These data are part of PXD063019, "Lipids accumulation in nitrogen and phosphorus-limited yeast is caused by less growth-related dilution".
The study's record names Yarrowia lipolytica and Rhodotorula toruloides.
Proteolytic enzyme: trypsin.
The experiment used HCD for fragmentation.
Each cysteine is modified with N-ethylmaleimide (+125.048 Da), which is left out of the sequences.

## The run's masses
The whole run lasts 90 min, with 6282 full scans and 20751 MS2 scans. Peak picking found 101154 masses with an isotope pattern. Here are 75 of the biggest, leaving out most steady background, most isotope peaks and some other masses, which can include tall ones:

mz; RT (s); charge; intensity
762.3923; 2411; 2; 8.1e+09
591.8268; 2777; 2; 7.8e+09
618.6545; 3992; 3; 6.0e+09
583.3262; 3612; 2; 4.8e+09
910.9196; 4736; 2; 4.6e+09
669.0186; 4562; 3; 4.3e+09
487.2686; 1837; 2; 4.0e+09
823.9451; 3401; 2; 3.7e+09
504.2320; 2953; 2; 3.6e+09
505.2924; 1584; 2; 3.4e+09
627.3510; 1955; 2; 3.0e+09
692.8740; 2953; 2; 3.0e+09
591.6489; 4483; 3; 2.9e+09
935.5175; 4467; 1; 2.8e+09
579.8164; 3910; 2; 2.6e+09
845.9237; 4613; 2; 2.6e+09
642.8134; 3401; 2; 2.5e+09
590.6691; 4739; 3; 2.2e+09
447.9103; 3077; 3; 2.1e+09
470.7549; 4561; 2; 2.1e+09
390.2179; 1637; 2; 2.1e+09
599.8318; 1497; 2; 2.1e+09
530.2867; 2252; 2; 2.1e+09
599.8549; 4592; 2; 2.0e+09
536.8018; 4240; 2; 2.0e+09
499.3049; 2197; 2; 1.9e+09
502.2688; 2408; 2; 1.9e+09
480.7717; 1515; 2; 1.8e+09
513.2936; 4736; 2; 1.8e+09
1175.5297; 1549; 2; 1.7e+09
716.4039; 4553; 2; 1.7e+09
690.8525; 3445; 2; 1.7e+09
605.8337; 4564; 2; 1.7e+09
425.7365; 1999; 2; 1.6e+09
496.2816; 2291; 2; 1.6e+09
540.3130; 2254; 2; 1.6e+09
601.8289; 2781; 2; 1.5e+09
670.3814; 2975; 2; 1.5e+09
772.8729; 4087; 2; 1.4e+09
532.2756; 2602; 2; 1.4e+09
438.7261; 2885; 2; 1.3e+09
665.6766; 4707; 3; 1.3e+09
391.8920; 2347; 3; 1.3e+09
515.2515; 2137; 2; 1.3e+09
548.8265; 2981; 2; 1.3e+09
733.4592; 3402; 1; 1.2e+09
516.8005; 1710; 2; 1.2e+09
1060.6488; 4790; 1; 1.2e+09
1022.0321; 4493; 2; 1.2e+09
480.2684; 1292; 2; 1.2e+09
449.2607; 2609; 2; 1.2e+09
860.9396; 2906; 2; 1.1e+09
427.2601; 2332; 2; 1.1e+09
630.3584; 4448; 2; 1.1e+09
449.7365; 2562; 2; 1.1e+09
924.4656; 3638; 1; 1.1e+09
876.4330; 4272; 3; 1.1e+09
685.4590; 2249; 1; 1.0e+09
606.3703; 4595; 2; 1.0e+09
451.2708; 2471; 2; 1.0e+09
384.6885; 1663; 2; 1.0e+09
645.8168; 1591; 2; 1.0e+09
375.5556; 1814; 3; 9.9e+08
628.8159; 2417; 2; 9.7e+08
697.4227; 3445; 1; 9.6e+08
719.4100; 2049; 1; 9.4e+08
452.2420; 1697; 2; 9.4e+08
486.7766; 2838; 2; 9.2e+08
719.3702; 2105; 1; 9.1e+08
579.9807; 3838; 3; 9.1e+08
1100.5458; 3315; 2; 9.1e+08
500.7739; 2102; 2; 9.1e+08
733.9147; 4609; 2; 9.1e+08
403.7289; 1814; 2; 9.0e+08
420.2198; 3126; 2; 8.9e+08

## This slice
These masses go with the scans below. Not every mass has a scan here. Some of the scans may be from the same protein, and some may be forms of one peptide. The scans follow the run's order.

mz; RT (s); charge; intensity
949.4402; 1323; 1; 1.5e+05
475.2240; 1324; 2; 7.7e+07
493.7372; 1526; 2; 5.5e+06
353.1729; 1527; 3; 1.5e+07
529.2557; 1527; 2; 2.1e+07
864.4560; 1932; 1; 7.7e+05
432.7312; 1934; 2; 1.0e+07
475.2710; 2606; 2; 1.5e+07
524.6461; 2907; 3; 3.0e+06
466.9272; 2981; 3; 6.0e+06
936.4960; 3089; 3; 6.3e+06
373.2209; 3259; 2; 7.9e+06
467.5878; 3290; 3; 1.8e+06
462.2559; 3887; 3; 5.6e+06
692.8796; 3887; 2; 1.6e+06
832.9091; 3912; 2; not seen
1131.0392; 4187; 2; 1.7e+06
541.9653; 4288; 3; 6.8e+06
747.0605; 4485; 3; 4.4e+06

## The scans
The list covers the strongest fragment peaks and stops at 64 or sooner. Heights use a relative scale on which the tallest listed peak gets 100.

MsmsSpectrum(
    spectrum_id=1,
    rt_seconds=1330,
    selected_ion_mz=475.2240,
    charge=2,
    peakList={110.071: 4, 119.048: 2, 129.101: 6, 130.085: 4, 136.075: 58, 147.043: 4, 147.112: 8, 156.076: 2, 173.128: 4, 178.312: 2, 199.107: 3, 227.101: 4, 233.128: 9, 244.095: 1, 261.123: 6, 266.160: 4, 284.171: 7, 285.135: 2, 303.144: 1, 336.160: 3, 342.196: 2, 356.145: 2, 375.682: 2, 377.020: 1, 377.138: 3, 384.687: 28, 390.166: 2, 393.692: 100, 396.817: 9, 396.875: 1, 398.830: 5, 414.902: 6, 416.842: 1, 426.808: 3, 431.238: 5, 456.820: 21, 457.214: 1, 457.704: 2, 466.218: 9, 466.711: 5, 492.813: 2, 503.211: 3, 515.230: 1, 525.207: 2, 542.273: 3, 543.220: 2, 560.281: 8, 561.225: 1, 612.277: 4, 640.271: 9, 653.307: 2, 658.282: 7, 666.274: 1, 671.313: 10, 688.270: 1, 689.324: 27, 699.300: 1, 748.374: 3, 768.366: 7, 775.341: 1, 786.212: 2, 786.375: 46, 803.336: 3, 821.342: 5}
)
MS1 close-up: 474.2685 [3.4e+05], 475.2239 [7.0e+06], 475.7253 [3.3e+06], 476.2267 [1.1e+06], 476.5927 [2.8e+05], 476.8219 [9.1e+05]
Fragment annotation:
m/z 110.071: immonium H
m/z 129.101: y1-H2O
m/z 130.085: y1-NH3
m/z 136.075: immonium Y
m/z 147.112: y1
m/z 199.107: PE-CO internal
m/z 227.101: PE internal
m/z 233.128: a2
m/z 261.123: b2
m/z 266.160: y2-H2O
m/z 284.171: y2
m/z 285.135: FH internal
m/z 336.160: y5-H2O^2
m/z 356.145: PEE internal
m/z 384.687: y6-H2O^2
m/z 390.166: b3
m/z 393.692: y6^2
m/z 431.238: y3
m/z 466.218: precursor-H2O^2
m/z 466.711: precursor-NH3^2
m/z 503.211: PEEF internal
m/z 542.273: y4-H2O
m/z 543.220: EEFH internal
m/z 560.281: y4
m/z 640.271: PEEFH internal
m/z 666.274: b5
m/z 671.313: y5-H2O
m/z 689.324: y5
m/z 768.366: y6-H2O
m/z 775.341: a6
m/z 786.375: y6
m/z 803.336: b6
Peptide: YPEEFHK
Posterior probability: 0.99
From: FGENESH: predicted gene_8.50 protein (FGENESH: predicted gene_8.50, A0A0K3CF58)

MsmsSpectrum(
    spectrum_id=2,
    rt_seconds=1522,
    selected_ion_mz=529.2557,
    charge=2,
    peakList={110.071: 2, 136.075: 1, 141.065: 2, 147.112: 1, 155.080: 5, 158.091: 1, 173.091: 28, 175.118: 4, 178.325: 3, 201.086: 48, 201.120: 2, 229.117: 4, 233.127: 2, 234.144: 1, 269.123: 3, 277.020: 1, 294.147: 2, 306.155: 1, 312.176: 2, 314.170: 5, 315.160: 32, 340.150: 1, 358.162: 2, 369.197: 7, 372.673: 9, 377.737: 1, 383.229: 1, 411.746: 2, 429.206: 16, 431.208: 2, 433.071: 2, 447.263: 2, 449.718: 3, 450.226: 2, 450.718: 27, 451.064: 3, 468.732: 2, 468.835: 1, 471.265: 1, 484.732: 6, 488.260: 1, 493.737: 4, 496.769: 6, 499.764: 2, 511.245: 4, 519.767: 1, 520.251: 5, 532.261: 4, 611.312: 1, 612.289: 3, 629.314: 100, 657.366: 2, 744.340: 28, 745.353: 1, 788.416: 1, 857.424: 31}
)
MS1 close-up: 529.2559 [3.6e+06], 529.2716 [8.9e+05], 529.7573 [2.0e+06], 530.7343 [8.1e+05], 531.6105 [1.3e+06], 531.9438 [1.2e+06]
Fragment annotation:
m/z 110.071: immonium H
m/z 136.075: immonium Y
m/z 158.091: y1-NH3
m/z 173.091: a2
m/z 175.118: y1
m/z 201.086: b2
m/z 229.117: LD internal
m/z 312.176: y2
m/z 314.170: b3
m/z 315.160: y5^2
m/z 340.150: ELD-H2O internal
m/z 358.162: ELD internal
m/z 369.197: y3
m/z 372.673: y6^2
m/z 484.732: y8-H2O^2
m/z 493.737: y8^2
m/z 520.251: precursor-H2O^2
m/z 532.261: y4
m/z 612.289: y5-NH3
m/z 629.314: y5
m/z 744.340: y6
m/z 857.424: y7
Peptide: AELDPYGHR
Posterior probability: 0.99
From: FGENESH: predicted gene_8.50 protein (FGENESH: predicted gene_8.50, A0A0K3CF58)

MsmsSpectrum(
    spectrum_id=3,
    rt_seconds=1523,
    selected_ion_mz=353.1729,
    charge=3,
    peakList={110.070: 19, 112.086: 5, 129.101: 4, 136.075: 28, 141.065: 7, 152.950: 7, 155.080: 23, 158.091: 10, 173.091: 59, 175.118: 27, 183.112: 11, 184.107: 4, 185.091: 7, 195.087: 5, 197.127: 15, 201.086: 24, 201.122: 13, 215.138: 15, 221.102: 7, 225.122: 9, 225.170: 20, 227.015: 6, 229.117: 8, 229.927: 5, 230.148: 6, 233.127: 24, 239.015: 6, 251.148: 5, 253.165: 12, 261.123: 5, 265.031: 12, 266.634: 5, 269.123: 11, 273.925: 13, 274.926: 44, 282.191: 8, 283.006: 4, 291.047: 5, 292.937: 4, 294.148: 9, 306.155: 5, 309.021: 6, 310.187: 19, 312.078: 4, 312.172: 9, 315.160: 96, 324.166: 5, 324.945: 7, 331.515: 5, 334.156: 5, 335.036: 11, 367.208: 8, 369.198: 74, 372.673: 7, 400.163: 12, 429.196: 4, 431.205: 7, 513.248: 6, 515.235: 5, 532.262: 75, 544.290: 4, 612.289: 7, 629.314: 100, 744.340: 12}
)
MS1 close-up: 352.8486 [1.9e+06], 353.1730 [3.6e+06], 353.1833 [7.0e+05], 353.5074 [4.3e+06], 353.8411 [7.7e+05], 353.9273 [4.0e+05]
The same neutral mass as scan 2, in a different charge state and at about the same time. Shared peaks include that scan's b2, y1, y3, y4, y5, y5^2, y6 and y6^2.
Fragment annotation:
m/z 110.070: immonium H
m/z 112.086: immonium R-NH3
m/z 136.075: immonium Y
m/z 158.091: y1-NH3
m/z 173.091: a2
m/z 175.118: y1
m/z 195.087: GH internal
m/z 201.086: b2
m/z 201.122: LD-CO internal
m/z 229.117: LD internal
m/z 233.127: PY-CO internal
m/z 261.123: PY internal
m/z 266.634: y4^2
m/z 315.160: y5^2
m/z 369.198: y3
m/z 372.673: y6^2
m/z 429.196: b4
m/z 515.235: y4-NH3
m/z 532.262: y4
m/z 612.289: y5-NH3
m/z 629.314: y5
m/z 744.340: y6
Peptide: AELDPYGHR
Posterior probability: 0.99
From: FGENESH: predicted gene_8.50 protein (FGENESH: predicted gene_8.50, A0A0K3CF58)

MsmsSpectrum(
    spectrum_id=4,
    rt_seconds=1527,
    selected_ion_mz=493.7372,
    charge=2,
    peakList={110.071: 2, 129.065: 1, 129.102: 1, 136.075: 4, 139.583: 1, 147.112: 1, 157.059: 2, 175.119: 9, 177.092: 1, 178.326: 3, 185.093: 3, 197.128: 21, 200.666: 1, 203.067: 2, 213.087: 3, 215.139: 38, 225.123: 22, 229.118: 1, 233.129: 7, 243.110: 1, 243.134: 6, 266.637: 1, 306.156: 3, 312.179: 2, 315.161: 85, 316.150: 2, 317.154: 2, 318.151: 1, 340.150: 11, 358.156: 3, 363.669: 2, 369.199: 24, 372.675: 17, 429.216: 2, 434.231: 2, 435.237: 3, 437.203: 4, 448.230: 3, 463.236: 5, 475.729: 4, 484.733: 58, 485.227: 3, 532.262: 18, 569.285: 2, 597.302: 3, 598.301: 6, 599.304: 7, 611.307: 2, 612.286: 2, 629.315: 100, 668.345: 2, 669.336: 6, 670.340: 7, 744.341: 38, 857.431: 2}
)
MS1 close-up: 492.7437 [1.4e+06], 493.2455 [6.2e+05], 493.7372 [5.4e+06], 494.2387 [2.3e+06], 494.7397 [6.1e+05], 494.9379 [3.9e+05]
Relative to scan 2, the neutral mass is about 71.04 Da lighter. The two peak together, so the shorter may have broken off the longer in the ion source. Recurring here: that scan's y2, y3, y4, y5, y5^2, y6, y6^2 and y7. Shifted by that mass: that scan's b3 to 243.134 (b2 here).
Fragment annotation:
m/z 110.071: immonium H
m/z 136.075: immonium Y
m/z 175.119: y1
m/z 185.093: DP-CO internal
m/z 213.087: DP internal
m/z 215.139: a2
m/z 225.123: b2-H2O
m/z 229.118: LD internal
m/z 243.134: b2
m/z 266.637: y4^2
m/z 312.179: y2
m/z 315.161: y5^2
m/z 340.150: b3-H2O
m/z 363.669: y6-H2O^2
m/z 369.199: y3
m/z 372.675: y6^2
m/z 429.216: y7^2
m/z 437.203: b4-H2O
m/z 484.733: precursor-H2O^2
m/z 485.227: precursor-NH3^2
m/z 532.262: y4
m/z 612.286: y5-NH3
m/z 629.315: y5
m/z 744.341: y6
m/z 857.431: y7
Peptide: ELDPYGHR
Posterior probability: 0.99
From: FGENESH: predicted gene_8.50 protein (FGENESH: predicted gene_8.50, A0A0K3CF58)

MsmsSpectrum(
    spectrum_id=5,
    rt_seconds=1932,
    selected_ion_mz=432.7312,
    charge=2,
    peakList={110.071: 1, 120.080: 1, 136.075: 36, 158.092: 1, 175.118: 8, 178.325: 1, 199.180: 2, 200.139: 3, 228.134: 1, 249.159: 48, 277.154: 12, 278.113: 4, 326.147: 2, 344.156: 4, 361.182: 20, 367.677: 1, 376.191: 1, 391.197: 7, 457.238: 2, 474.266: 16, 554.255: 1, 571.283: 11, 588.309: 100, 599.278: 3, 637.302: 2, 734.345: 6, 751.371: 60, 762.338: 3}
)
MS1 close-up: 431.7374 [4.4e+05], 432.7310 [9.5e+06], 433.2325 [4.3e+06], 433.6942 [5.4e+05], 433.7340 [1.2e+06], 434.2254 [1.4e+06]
Fragment annotation:
m/z 136.075: immonium Y
m/z 158.092: y1-NH3
m/z 175.118: y1
m/z 200.139: NI-CO internal
m/z 228.134: NI internal
m/z 249.159: a2
m/z 277.154: b2
m/z 278.113: YN internal
m/z 344.156: y3-NH3
m/z 361.182: y3
m/z 367.677: y6-NH3^2
m/z 376.191: y6^2
m/z 391.197: b3
m/z 457.238: y4-NH3
m/z 474.266: y4
m/z 571.283: y5-NH3
m/z 588.309: y5
m/z 734.345: y6-NH3
m/z 751.371: y6
Peptide: IYNIGER
Posterior probability: 0.99
From: FGENESH: predicted gene_8.50 protein (FGENESH: predicted gene_8.50, A0A0K3CF58)

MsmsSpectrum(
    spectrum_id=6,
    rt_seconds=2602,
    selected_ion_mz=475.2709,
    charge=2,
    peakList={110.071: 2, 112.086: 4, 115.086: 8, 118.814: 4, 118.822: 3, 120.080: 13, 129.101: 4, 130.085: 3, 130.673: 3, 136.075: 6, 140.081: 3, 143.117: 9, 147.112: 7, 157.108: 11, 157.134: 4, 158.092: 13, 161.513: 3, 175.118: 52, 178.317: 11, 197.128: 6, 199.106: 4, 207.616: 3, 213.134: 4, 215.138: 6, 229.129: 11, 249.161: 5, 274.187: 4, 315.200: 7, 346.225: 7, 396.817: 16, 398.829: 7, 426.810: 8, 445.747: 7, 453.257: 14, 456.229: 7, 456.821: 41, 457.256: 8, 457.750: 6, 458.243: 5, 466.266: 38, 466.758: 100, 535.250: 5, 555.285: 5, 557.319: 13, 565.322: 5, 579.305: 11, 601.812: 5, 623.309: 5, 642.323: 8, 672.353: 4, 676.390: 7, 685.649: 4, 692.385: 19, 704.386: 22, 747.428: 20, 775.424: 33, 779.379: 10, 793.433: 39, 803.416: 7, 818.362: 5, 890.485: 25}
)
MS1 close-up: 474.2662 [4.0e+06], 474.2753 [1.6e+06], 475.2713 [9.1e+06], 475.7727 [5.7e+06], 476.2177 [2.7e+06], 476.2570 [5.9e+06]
Fragment annotation:
m/z 112.086: immonium R-NH3
m/z 120.080: immonium F
m/z 157.108: y1-H2O
m/z 158.092: y1-NH3
m/z 175.118: y1
m/z 197.128: TI-H2O internal
m/z 215.138: TI internal
m/z 229.129: y2-NH3
m/z 466.266: precursor-H2O^2
m/z 466.758: precursor-NH3^2
m/z 557.319: b4
m/z 579.305: y4
m/z 676.390: a5
m/z 692.385: y5
m/z 704.386: b5
m/z 747.428: a6
m/z 775.424: b6
m/z 793.433: y6
Peptide: RTIWFAR
Posterior probability: 0.95
From: FGENESH: predicted gene_8.50 protein (FGENESH: predicted gene_8.50, A0A0K3CF58)

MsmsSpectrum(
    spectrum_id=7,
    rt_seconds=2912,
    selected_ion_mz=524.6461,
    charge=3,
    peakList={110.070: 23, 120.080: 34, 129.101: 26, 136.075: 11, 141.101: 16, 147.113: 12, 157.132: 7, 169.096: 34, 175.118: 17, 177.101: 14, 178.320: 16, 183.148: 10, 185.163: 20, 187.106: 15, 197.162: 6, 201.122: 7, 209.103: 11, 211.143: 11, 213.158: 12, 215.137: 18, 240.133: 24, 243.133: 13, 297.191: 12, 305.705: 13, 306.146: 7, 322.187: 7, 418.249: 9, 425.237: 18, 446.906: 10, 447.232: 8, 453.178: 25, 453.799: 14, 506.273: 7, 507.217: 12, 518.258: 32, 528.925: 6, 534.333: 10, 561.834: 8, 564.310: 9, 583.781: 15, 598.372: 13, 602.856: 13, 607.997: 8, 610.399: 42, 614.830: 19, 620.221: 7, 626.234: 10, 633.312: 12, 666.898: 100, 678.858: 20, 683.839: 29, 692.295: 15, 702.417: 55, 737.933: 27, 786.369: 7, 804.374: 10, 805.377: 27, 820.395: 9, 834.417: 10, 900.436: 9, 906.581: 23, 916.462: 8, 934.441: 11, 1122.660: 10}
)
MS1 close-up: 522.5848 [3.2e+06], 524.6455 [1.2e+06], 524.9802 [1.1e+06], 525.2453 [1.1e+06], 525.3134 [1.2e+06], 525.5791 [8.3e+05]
Fragment annotation:
m/z 129.101: y1-H2O
m/z 141.101: a2
m/z 147.113: y1
m/z 169.096: b2
m/z 240.133: b3
m/z 297.191: y5-NH3^2
m/z 305.705: y5^2
m/z 453.799: y8^2
m/z 561.834: y10^2
m/z 610.399: y5
m/z 666.898: y12^2
m/z 702.417: y13^2
m/z 737.933: y14^2
m/z 834.417: b9
m/z 906.581: y8
m/z 1122.660: y10
Peptide: PAAPISEPAKPPLRK
Posterior probability: 0.99
From: FGENESH: predicted gene_8.50 protein (FGENESH: predicted gene_8.50, A0A0K3CF58)

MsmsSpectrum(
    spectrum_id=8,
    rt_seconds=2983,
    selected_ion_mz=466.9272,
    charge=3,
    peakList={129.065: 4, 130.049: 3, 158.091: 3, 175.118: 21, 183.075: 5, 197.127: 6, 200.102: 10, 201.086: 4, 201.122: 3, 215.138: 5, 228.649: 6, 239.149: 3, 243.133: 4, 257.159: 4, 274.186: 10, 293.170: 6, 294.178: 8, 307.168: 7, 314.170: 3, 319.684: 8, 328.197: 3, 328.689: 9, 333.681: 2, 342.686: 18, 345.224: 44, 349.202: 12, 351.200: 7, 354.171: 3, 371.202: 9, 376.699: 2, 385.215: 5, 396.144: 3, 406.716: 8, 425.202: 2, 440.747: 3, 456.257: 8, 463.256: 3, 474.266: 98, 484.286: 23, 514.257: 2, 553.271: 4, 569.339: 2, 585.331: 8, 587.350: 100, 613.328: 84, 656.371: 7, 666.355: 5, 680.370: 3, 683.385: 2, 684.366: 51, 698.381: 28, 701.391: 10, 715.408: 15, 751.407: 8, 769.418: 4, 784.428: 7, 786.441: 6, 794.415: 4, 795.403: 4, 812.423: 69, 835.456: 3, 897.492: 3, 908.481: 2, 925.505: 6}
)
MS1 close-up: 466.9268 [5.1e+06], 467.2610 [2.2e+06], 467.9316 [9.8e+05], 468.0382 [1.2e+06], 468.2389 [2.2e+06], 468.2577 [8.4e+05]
Fragment annotation:
m/z 158.091: y1-NH3
m/z 175.118: y1
m/z 183.075: EA-H2O internal
m/z 200.102: AQ internal
m/z 201.086: EA internal
m/z 215.138: LE-CO internal
m/z 239.149: b2-NH3
m/z 243.133: LE internal
m/z 257.159: y2-NH3
m/z 274.186: y2
m/z 294.178: y5^2
m/z 307.168: b5^2
m/z 314.170: LEA internal
m/z 328.197: y3-NH3
m/z 333.681: b6-H2O^2
m/z 342.686: b6^2
m/z 345.224: y3
m/z 349.202: y6-H2O^2
m/z 371.202: b3
m/z 385.215: y7-NH3^2
m/z 406.716: b7^2
m/z 456.257: y4-H2O
m/z 463.256: b8^2
m/z 474.266: y4
m/z 484.286: b4
m/z 514.257: RDLE internal
m/z 569.339: y5-H2O
m/z 585.331: a5
m/z 587.350: y5
m/z 613.328: b5
m/z 656.371: a6
m/z 666.355: b6-H2O
m/z 684.366: b6
m/z 698.381: y6-NH3
m/z 715.408: y6
m/z 769.418: y7-NH3
m/z 784.428: a7
m/z 786.441: y7
m/z 794.415: b7-H2O
m/z 795.403: b7-NH3
m/z 812.423: b7
m/z 908.481: b8-NH3
m/z 925.505: b8
Peptide: VRDLEAQLEAVR
Posterior probability: 0.99
From: FGENESH: predicted gene_8.50 protein (FGENESH: predicted gene_8.50, A0A0K3CF58)

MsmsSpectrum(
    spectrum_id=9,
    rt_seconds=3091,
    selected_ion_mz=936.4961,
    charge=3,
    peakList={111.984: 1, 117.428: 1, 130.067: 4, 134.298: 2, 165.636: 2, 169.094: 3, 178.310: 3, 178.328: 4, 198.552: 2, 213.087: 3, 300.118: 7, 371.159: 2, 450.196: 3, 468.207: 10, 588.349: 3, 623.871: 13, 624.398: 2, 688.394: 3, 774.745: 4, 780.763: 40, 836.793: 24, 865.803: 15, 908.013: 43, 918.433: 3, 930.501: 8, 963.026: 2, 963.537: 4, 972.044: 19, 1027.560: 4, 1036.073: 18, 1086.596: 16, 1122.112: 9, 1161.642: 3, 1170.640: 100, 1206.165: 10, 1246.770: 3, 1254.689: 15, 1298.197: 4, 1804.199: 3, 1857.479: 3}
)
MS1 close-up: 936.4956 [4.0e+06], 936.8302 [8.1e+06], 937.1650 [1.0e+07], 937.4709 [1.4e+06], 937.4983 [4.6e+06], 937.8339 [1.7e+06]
Fragment annotation:
m/z 213.087: b2
m/z 300.118: b3
m/z 450.196: b5-H2O
m/z 468.207: b5
m/z 588.349: y12^2
m/z 623.871: y13^2
m/z 688.394: y14^2
m/z 836.793: y25^3
m/z 865.803: y26^3
m/z 908.013: y18^2
m/z 930.501: precursor-H2O^3
m/z 963.537: y19-NH3^2
m/z 972.044: y19^2
m/z 1027.560: y20-NH3^2
m/z 1036.073: y20^2
m/z 1086.596: y21^2
m/z 1122.112: y22^2
m/z 1161.642: y23-H2O^2
m/z 1170.640: y23^2
m/z 1206.165: y24^2
m/z 1254.689: y25^2
m/z 1298.197: y26^2
Peptide: PDSPAPATQQPTQLEAPVRPAPAAVAAR
Posterior probability: 0.90
From: RING-type E3 ubiquitin transferase (PEX10, A0A191UP95)

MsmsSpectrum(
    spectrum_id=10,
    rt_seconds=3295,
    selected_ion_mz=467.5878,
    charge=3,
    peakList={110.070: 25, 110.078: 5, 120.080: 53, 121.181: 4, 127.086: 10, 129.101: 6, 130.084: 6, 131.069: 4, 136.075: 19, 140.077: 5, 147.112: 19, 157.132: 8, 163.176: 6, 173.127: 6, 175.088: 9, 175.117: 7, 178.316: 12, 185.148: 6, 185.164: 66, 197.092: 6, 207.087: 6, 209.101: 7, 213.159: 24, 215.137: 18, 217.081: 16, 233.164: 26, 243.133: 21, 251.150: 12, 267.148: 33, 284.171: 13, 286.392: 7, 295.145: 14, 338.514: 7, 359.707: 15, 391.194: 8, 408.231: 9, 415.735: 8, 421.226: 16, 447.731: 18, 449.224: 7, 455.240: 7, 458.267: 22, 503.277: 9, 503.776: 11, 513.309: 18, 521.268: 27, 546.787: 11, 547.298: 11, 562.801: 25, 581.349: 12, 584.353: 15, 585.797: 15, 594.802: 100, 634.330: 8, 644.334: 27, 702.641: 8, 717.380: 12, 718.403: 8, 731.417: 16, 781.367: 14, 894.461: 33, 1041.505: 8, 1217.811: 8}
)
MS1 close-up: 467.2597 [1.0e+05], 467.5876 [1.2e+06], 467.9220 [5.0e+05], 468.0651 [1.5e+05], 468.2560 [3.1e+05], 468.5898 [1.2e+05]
Fragment annotation:
m/z 110.070: immonium H
m/z 120.080: immonium F
m/z 129.101: y1-H2O
m/z 130.084: y1-NH3
m/z 147.112: y1
m/z 185.164: a2
m/z 213.159: b2
m/z 267.148: y2-NH3
m/z 284.171: y2
m/z 295.145: FF internal
m/z 391.194: y6^2
m/z 415.735: y7-CH4SO^2
m/z 421.226: y3
m/z 447.731: y7^2
m/z 503.277: y4-NH3
m/z 521.268: y8^2
m/z 562.801: y9-CH4SO^2
m/z 594.802: y9^2
m/z 634.330: y5
m/z 644.334: y10^2
m/z 717.380: y6-CH4SO
m/z 781.367: y6
m/z 894.461: y7
Peptide: IVFFLM[+15.9949]NVHHK
Posterior probability: 0.99
From: FGENESH: predicted gene_8.50 protein (FGENESH: predicted gene_8.50, A0A0K3CF58)

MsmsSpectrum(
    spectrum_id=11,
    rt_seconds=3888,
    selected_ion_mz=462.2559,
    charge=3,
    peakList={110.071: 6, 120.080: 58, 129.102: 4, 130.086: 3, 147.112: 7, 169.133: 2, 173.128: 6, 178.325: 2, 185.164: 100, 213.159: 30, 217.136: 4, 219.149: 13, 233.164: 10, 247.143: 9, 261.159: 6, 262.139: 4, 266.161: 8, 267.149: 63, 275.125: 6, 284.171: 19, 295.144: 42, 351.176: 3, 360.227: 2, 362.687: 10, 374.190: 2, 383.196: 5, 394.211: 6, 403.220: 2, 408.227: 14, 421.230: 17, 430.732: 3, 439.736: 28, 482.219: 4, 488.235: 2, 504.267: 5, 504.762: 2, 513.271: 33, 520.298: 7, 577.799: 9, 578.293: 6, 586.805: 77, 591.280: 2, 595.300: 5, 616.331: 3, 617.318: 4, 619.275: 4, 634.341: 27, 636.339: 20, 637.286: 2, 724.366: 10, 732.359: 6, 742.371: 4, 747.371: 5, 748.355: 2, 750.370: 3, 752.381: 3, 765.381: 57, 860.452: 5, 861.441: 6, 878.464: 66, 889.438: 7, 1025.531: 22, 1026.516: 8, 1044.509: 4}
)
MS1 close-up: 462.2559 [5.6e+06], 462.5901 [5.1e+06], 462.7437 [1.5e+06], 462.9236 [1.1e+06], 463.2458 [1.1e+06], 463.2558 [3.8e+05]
Relative to scan 10, this peptide measures about 16.00 Da lighter. Shared peaks include that scan's b2, y1, y2, y3 and y5. Moved by the same mass, divided by the ion's charge: that scan's y6 to 765.381, y6^2 to 383.196, y7 to 878.464, y7^2 to 439.736, y8^2 to 513.271.
Fragment annotation:
m/z 110.071: immonium H
m/z 120.080: immonium F
m/z 129.102: y1-H2O
m/z 130.086: y1-NH3
m/z 147.112: y1
m/z 185.164: a2
m/z 213.159: b2
m/z 219.149: VF-CO internal
m/z 233.164: FL-CO internal
m/z 247.143: VF internal
m/z 261.159: FL internal
m/z 266.161: y2-H2O
m/z 267.149: FF-CO internal
m/z 275.125: HH internal
m/z 284.171: y2
m/z 295.144: FF internal
m/z 351.176: NVH internal
m/z 360.227: b3
m/z 374.190: VHH internal
m/z 383.196: y6^2
m/z 394.211: VFF internal
m/z 403.220: y3-H2O
m/z 408.227: FFL internal
m/z 421.230: y3
m/z 439.736: y7^2
m/z 482.219: MNVH internal
m/z 488.235: NVHH internal
m/z 504.762: y8-NH3^2
m/z 513.271: y8^2
m/z 520.298: y4
m/z 578.293: y9-NH3^2
m/z 586.805: y9^2
m/z 617.318: y5-NH3
m/z 634.341: y5
m/z 636.339: y10^2
m/z 748.355: y6-NH3
m/z 765.381: y6
m/z 861.441: y7-NH3
m/z 878.464: y7
m/z 1025.531: y8
Peptide: IVFFLMNVHHK
Posterior probability: 0.99
From: FGENESH: predicted gene_8.50 protein (FGENESH: predicted gene_8.50, A0A0K3CF58)

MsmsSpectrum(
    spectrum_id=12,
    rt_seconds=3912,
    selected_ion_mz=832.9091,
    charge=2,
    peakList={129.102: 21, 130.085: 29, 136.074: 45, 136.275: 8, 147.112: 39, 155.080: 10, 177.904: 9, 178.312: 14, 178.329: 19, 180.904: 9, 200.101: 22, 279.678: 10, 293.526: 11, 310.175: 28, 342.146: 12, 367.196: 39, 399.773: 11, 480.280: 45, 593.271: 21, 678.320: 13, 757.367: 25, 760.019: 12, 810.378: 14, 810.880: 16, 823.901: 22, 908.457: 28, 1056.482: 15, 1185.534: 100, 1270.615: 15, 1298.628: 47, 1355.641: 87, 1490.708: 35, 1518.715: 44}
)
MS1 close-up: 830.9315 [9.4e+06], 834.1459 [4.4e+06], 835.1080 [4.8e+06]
Fragment annotation:
m/z 129.102: y1-H2O
m/z 130.085: y1-NH3
m/z 136.074: immonium Y
m/z 147.112: y1
m/z 310.175: y2
m/z 342.146: b2
m/z 367.196: y3
m/z 480.280: y4
m/z 593.271: b10^2
m/z 678.320: b12^2
m/z 757.367: b6
m/z 823.901: precursor-H2O^2
m/z 908.457: y8
m/z 1056.482: b9
m/z 1185.534: b10
m/z 1270.615: a11
m/z 1298.628: b11
m/z 1355.641: b12
m/z 1490.708: a13
m/z 1518.715: b13
Peptide: CISTARPMAELGYK
Posterior probability: 0.99
From: FGENESH: predicted gene_8.50 protein (FGENESH: predicted gene_8.50, A0A0K3CF58)

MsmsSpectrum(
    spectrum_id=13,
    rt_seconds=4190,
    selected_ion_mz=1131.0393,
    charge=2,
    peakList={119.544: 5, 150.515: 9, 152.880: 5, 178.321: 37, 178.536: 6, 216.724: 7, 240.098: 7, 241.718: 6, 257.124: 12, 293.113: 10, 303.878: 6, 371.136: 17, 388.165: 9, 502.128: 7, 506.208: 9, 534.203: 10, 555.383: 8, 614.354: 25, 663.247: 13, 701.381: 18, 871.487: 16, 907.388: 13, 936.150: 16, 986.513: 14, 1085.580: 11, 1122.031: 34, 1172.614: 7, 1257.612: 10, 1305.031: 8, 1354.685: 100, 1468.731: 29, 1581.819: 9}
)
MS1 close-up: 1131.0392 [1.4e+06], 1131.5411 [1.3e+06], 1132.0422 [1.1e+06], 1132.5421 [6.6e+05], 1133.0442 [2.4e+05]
Fragment annotation:
m/z 240.098: b2-NH3
m/z 257.124: b2
m/z 293.113: YE internal
m/z 371.136: b3-NH3
m/z 388.165: b3
m/z 534.203: b4-NH3
m/z 614.354: y5
m/z 663.247: b5-NH3
m/z 701.381: y6
m/z 871.487: y8
m/z 907.388: b7
m/z 986.513: y9
m/z 1085.580: y10
m/z 1122.031: precursor-H2O^2
m/z 1354.685: y13
m/z 1468.731: y14
m/z 1581.819: y15
Peptide: QQMYELNPGDVDGLSPEQIK
Posterior probability: 0.99
From: FGENESH: predicted gene_8.50 protein (FGENESH: predicted gene_8.50, A0A0K3CF58)

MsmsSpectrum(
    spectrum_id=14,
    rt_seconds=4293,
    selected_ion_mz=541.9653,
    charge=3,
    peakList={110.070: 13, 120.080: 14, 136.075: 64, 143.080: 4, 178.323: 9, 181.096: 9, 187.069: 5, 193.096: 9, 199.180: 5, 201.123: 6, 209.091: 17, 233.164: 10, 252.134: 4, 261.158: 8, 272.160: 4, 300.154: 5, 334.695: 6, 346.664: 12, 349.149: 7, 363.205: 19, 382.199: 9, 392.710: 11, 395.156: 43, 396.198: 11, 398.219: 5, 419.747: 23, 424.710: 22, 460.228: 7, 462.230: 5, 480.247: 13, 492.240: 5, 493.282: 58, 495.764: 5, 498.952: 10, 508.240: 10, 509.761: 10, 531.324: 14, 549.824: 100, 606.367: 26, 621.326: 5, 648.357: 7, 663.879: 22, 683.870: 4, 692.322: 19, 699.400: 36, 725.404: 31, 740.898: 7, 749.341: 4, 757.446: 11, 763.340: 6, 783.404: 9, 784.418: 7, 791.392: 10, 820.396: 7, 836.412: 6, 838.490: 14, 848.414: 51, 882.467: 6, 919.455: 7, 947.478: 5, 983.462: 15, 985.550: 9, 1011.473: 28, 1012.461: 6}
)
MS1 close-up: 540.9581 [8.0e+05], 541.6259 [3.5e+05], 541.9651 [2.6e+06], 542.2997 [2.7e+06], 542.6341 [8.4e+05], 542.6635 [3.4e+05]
Fragment annotation:
m/z 110.070: immonium H
m/z 120.080: immonium F
m/z 187.069: AD internal
m/z 209.091: b2-H2O
m/z 233.164: LF-CO internal
m/z 261.158: LF internal
m/z 300.154: ADI internal
m/z 334.695: y6^2
m/z 363.205: y7^2
m/z 395.156: b4-H2O
m/z 419.747: y8^2
m/z 493.282: y9^2
m/z 498.952: y14^3
m/z 508.240: b5-H2O
m/z 531.324: y5
m/z 549.824: y10^2
m/z 606.367: y11^2
m/z 621.326: b6-H2O
m/z 663.879: y12^2
m/z 699.400: y13^2
m/z 725.404: y7
m/z 838.490: y8
m/z 985.550: y9
Peptide: EPADILFIGHGSVIR
Posterior probability: 0.99
From: FGENESH: predicted gene_8.50 protein (FGENESH: predicted gene_8.50, A0A0K3CF58)

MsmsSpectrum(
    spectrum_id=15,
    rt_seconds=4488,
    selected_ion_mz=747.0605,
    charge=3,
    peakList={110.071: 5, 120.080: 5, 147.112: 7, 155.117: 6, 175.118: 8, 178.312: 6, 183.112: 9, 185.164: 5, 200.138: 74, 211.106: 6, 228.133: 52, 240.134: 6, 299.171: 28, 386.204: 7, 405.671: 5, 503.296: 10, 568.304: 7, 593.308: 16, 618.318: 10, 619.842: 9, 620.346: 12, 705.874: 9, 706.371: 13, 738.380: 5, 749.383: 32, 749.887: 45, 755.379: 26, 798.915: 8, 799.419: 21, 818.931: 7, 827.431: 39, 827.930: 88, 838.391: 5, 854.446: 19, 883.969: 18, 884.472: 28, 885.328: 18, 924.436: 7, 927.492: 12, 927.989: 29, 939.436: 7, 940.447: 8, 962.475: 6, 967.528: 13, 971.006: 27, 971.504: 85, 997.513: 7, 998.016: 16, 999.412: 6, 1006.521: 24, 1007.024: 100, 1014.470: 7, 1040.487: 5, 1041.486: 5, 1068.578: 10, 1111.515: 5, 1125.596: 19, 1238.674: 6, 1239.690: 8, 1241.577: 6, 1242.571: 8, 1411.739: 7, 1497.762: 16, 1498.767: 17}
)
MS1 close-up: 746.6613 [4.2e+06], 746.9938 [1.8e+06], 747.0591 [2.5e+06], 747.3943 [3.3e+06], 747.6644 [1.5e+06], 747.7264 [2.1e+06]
Fragment annotation:
m/z 110.071: immonium H
m/z 175.118: y1
m/z 200.138: a2
m/z 211.106: b2-NH3
m/z 228.133: b2
m/z 299.171: b3
m/z 386.204: b4
m/z 503.296: y4
m/z 568.304: b6-H2O
m/z 618.318: y5
m/z 619.842: y11^2
m/z 620.346: y11^2+i
m/z 705.874: y13^2
m/z 706.371: y13^2+i
m/z 749.383: y14^2
m/z 749.887: y14^2+i
m/z 755.379: y6
m/z 798.915: y15^2
m/z 827.431: y16^2
m/z 854.446: y7
m/z 883.969: y17^2
m/z 884.472: y17^2+i
m/z 927.492: y18^2
m/z 962.475: y19-NH3^2
m/z 967.528: y8
m/z 971.006: y19^2
m/z 997.513: y20-H2O^2
m/z 998.016: y20-NH3^2
m/z 1006.521: y20^2
m/z 1068.578: y9
m/z 1125.596: y10
m/z 1238.674: y11
m/z 1497.762: y14
m/z 1498.767: y14+i
Peptide: NLASSLGVSGDLGTLVHDQSIR
Posterior probability: 0.99
From: FGENESH: predicted gene_8.50 protein (FGENESH: predicted gene_8.50, A0A0K3CF58)

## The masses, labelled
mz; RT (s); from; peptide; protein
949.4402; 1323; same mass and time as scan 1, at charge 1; YPEEFHK; FGENESH: predicted gene_8.50 protein (A0A0K3CF58)
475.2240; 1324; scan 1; YPEEFHK; FGENESH: predicted gene_8.50 protein (A0A0K3CF58)
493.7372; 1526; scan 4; ELDPYGHR; FGENESH: predicted gene_8.50 protein (A0A0K3CF58)
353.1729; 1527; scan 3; AELDPYGHR; FGENESH: predicted gene_8.50 protein (A0A0K3CF58)
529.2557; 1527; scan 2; AELDPYGHR; FGENESH: predicted gene_8.50 protein (A0A0K3CF58)
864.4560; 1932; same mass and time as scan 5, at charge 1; IYNIGER; FGENESH: predicted gene_8.50 protein (A0A0K3CF58)
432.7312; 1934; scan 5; IYNIGER; FGENESH: predicted gene_8.50 protein (A0A0K3CF58)
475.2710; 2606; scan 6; RTIWFAR; FGENESH: predicted gene_8.50 protein (A0A0K3CF58)
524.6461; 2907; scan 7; PAAPISEPAKPPLRK; FGENESH: predicted gene_8.50 protein (A0A0K3CF58)
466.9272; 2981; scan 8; VRDLEAQLEAVR; FGENESH: predicted gene_8.50 protein (A0A0K3CF58)
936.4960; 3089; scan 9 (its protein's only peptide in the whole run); PDSPAPATQQPTQLEAPVRPAPAAVAAR; PEX10 (rests on one peptide)
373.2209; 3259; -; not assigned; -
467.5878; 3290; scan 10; IVFFLM[+15.9949]NVHHK; FGENESH: predicted gene_8.50 protein (A0A0K3CF58)
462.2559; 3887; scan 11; IVFFLMNVHHK; FGENESH: predicted gene_8.50 protein (A0A0K3CF58)
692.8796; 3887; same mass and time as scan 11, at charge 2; IVFFLMNVHHK; FGENESH: predicted gene_8.50 protein (A0A0K3CF58)
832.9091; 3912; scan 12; CISTARPMAELGYK; FGENESH: predicted gene_8.50 protein (A0A0K3CF58)
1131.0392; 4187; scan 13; QQMYELNPGDVDGLSPEQIK; FGENESH: predicted gene_8.50 protein (A0A0K3CF58)
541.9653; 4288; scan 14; EPADILFIGHGSVIR; FGENESH: predicted gene_8.50 protein (A0A0K3CF58)
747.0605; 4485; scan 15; NLASSLGVSGDLGTLVHDQSIR; FGENESH: predicted gene_8.50 protein (A0A0K3CF58)

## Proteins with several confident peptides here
- Scans 1, 2, 3, 4, 5, 6, 7, 8, 10, 11, 12, 13, 14 and 15: 12 peptides of FGENESH: predicted gene_8.50 protein (FGENESH: predicted gene_8.50, A0A0K3CF58). These scans cover residues 677-698, 948-962, 982-993, 1345-1351, 1365-1375, 1377-1383, 1447-1460, 1465-1484, 1487-1502 and 1526-1540 of its 1583 residues.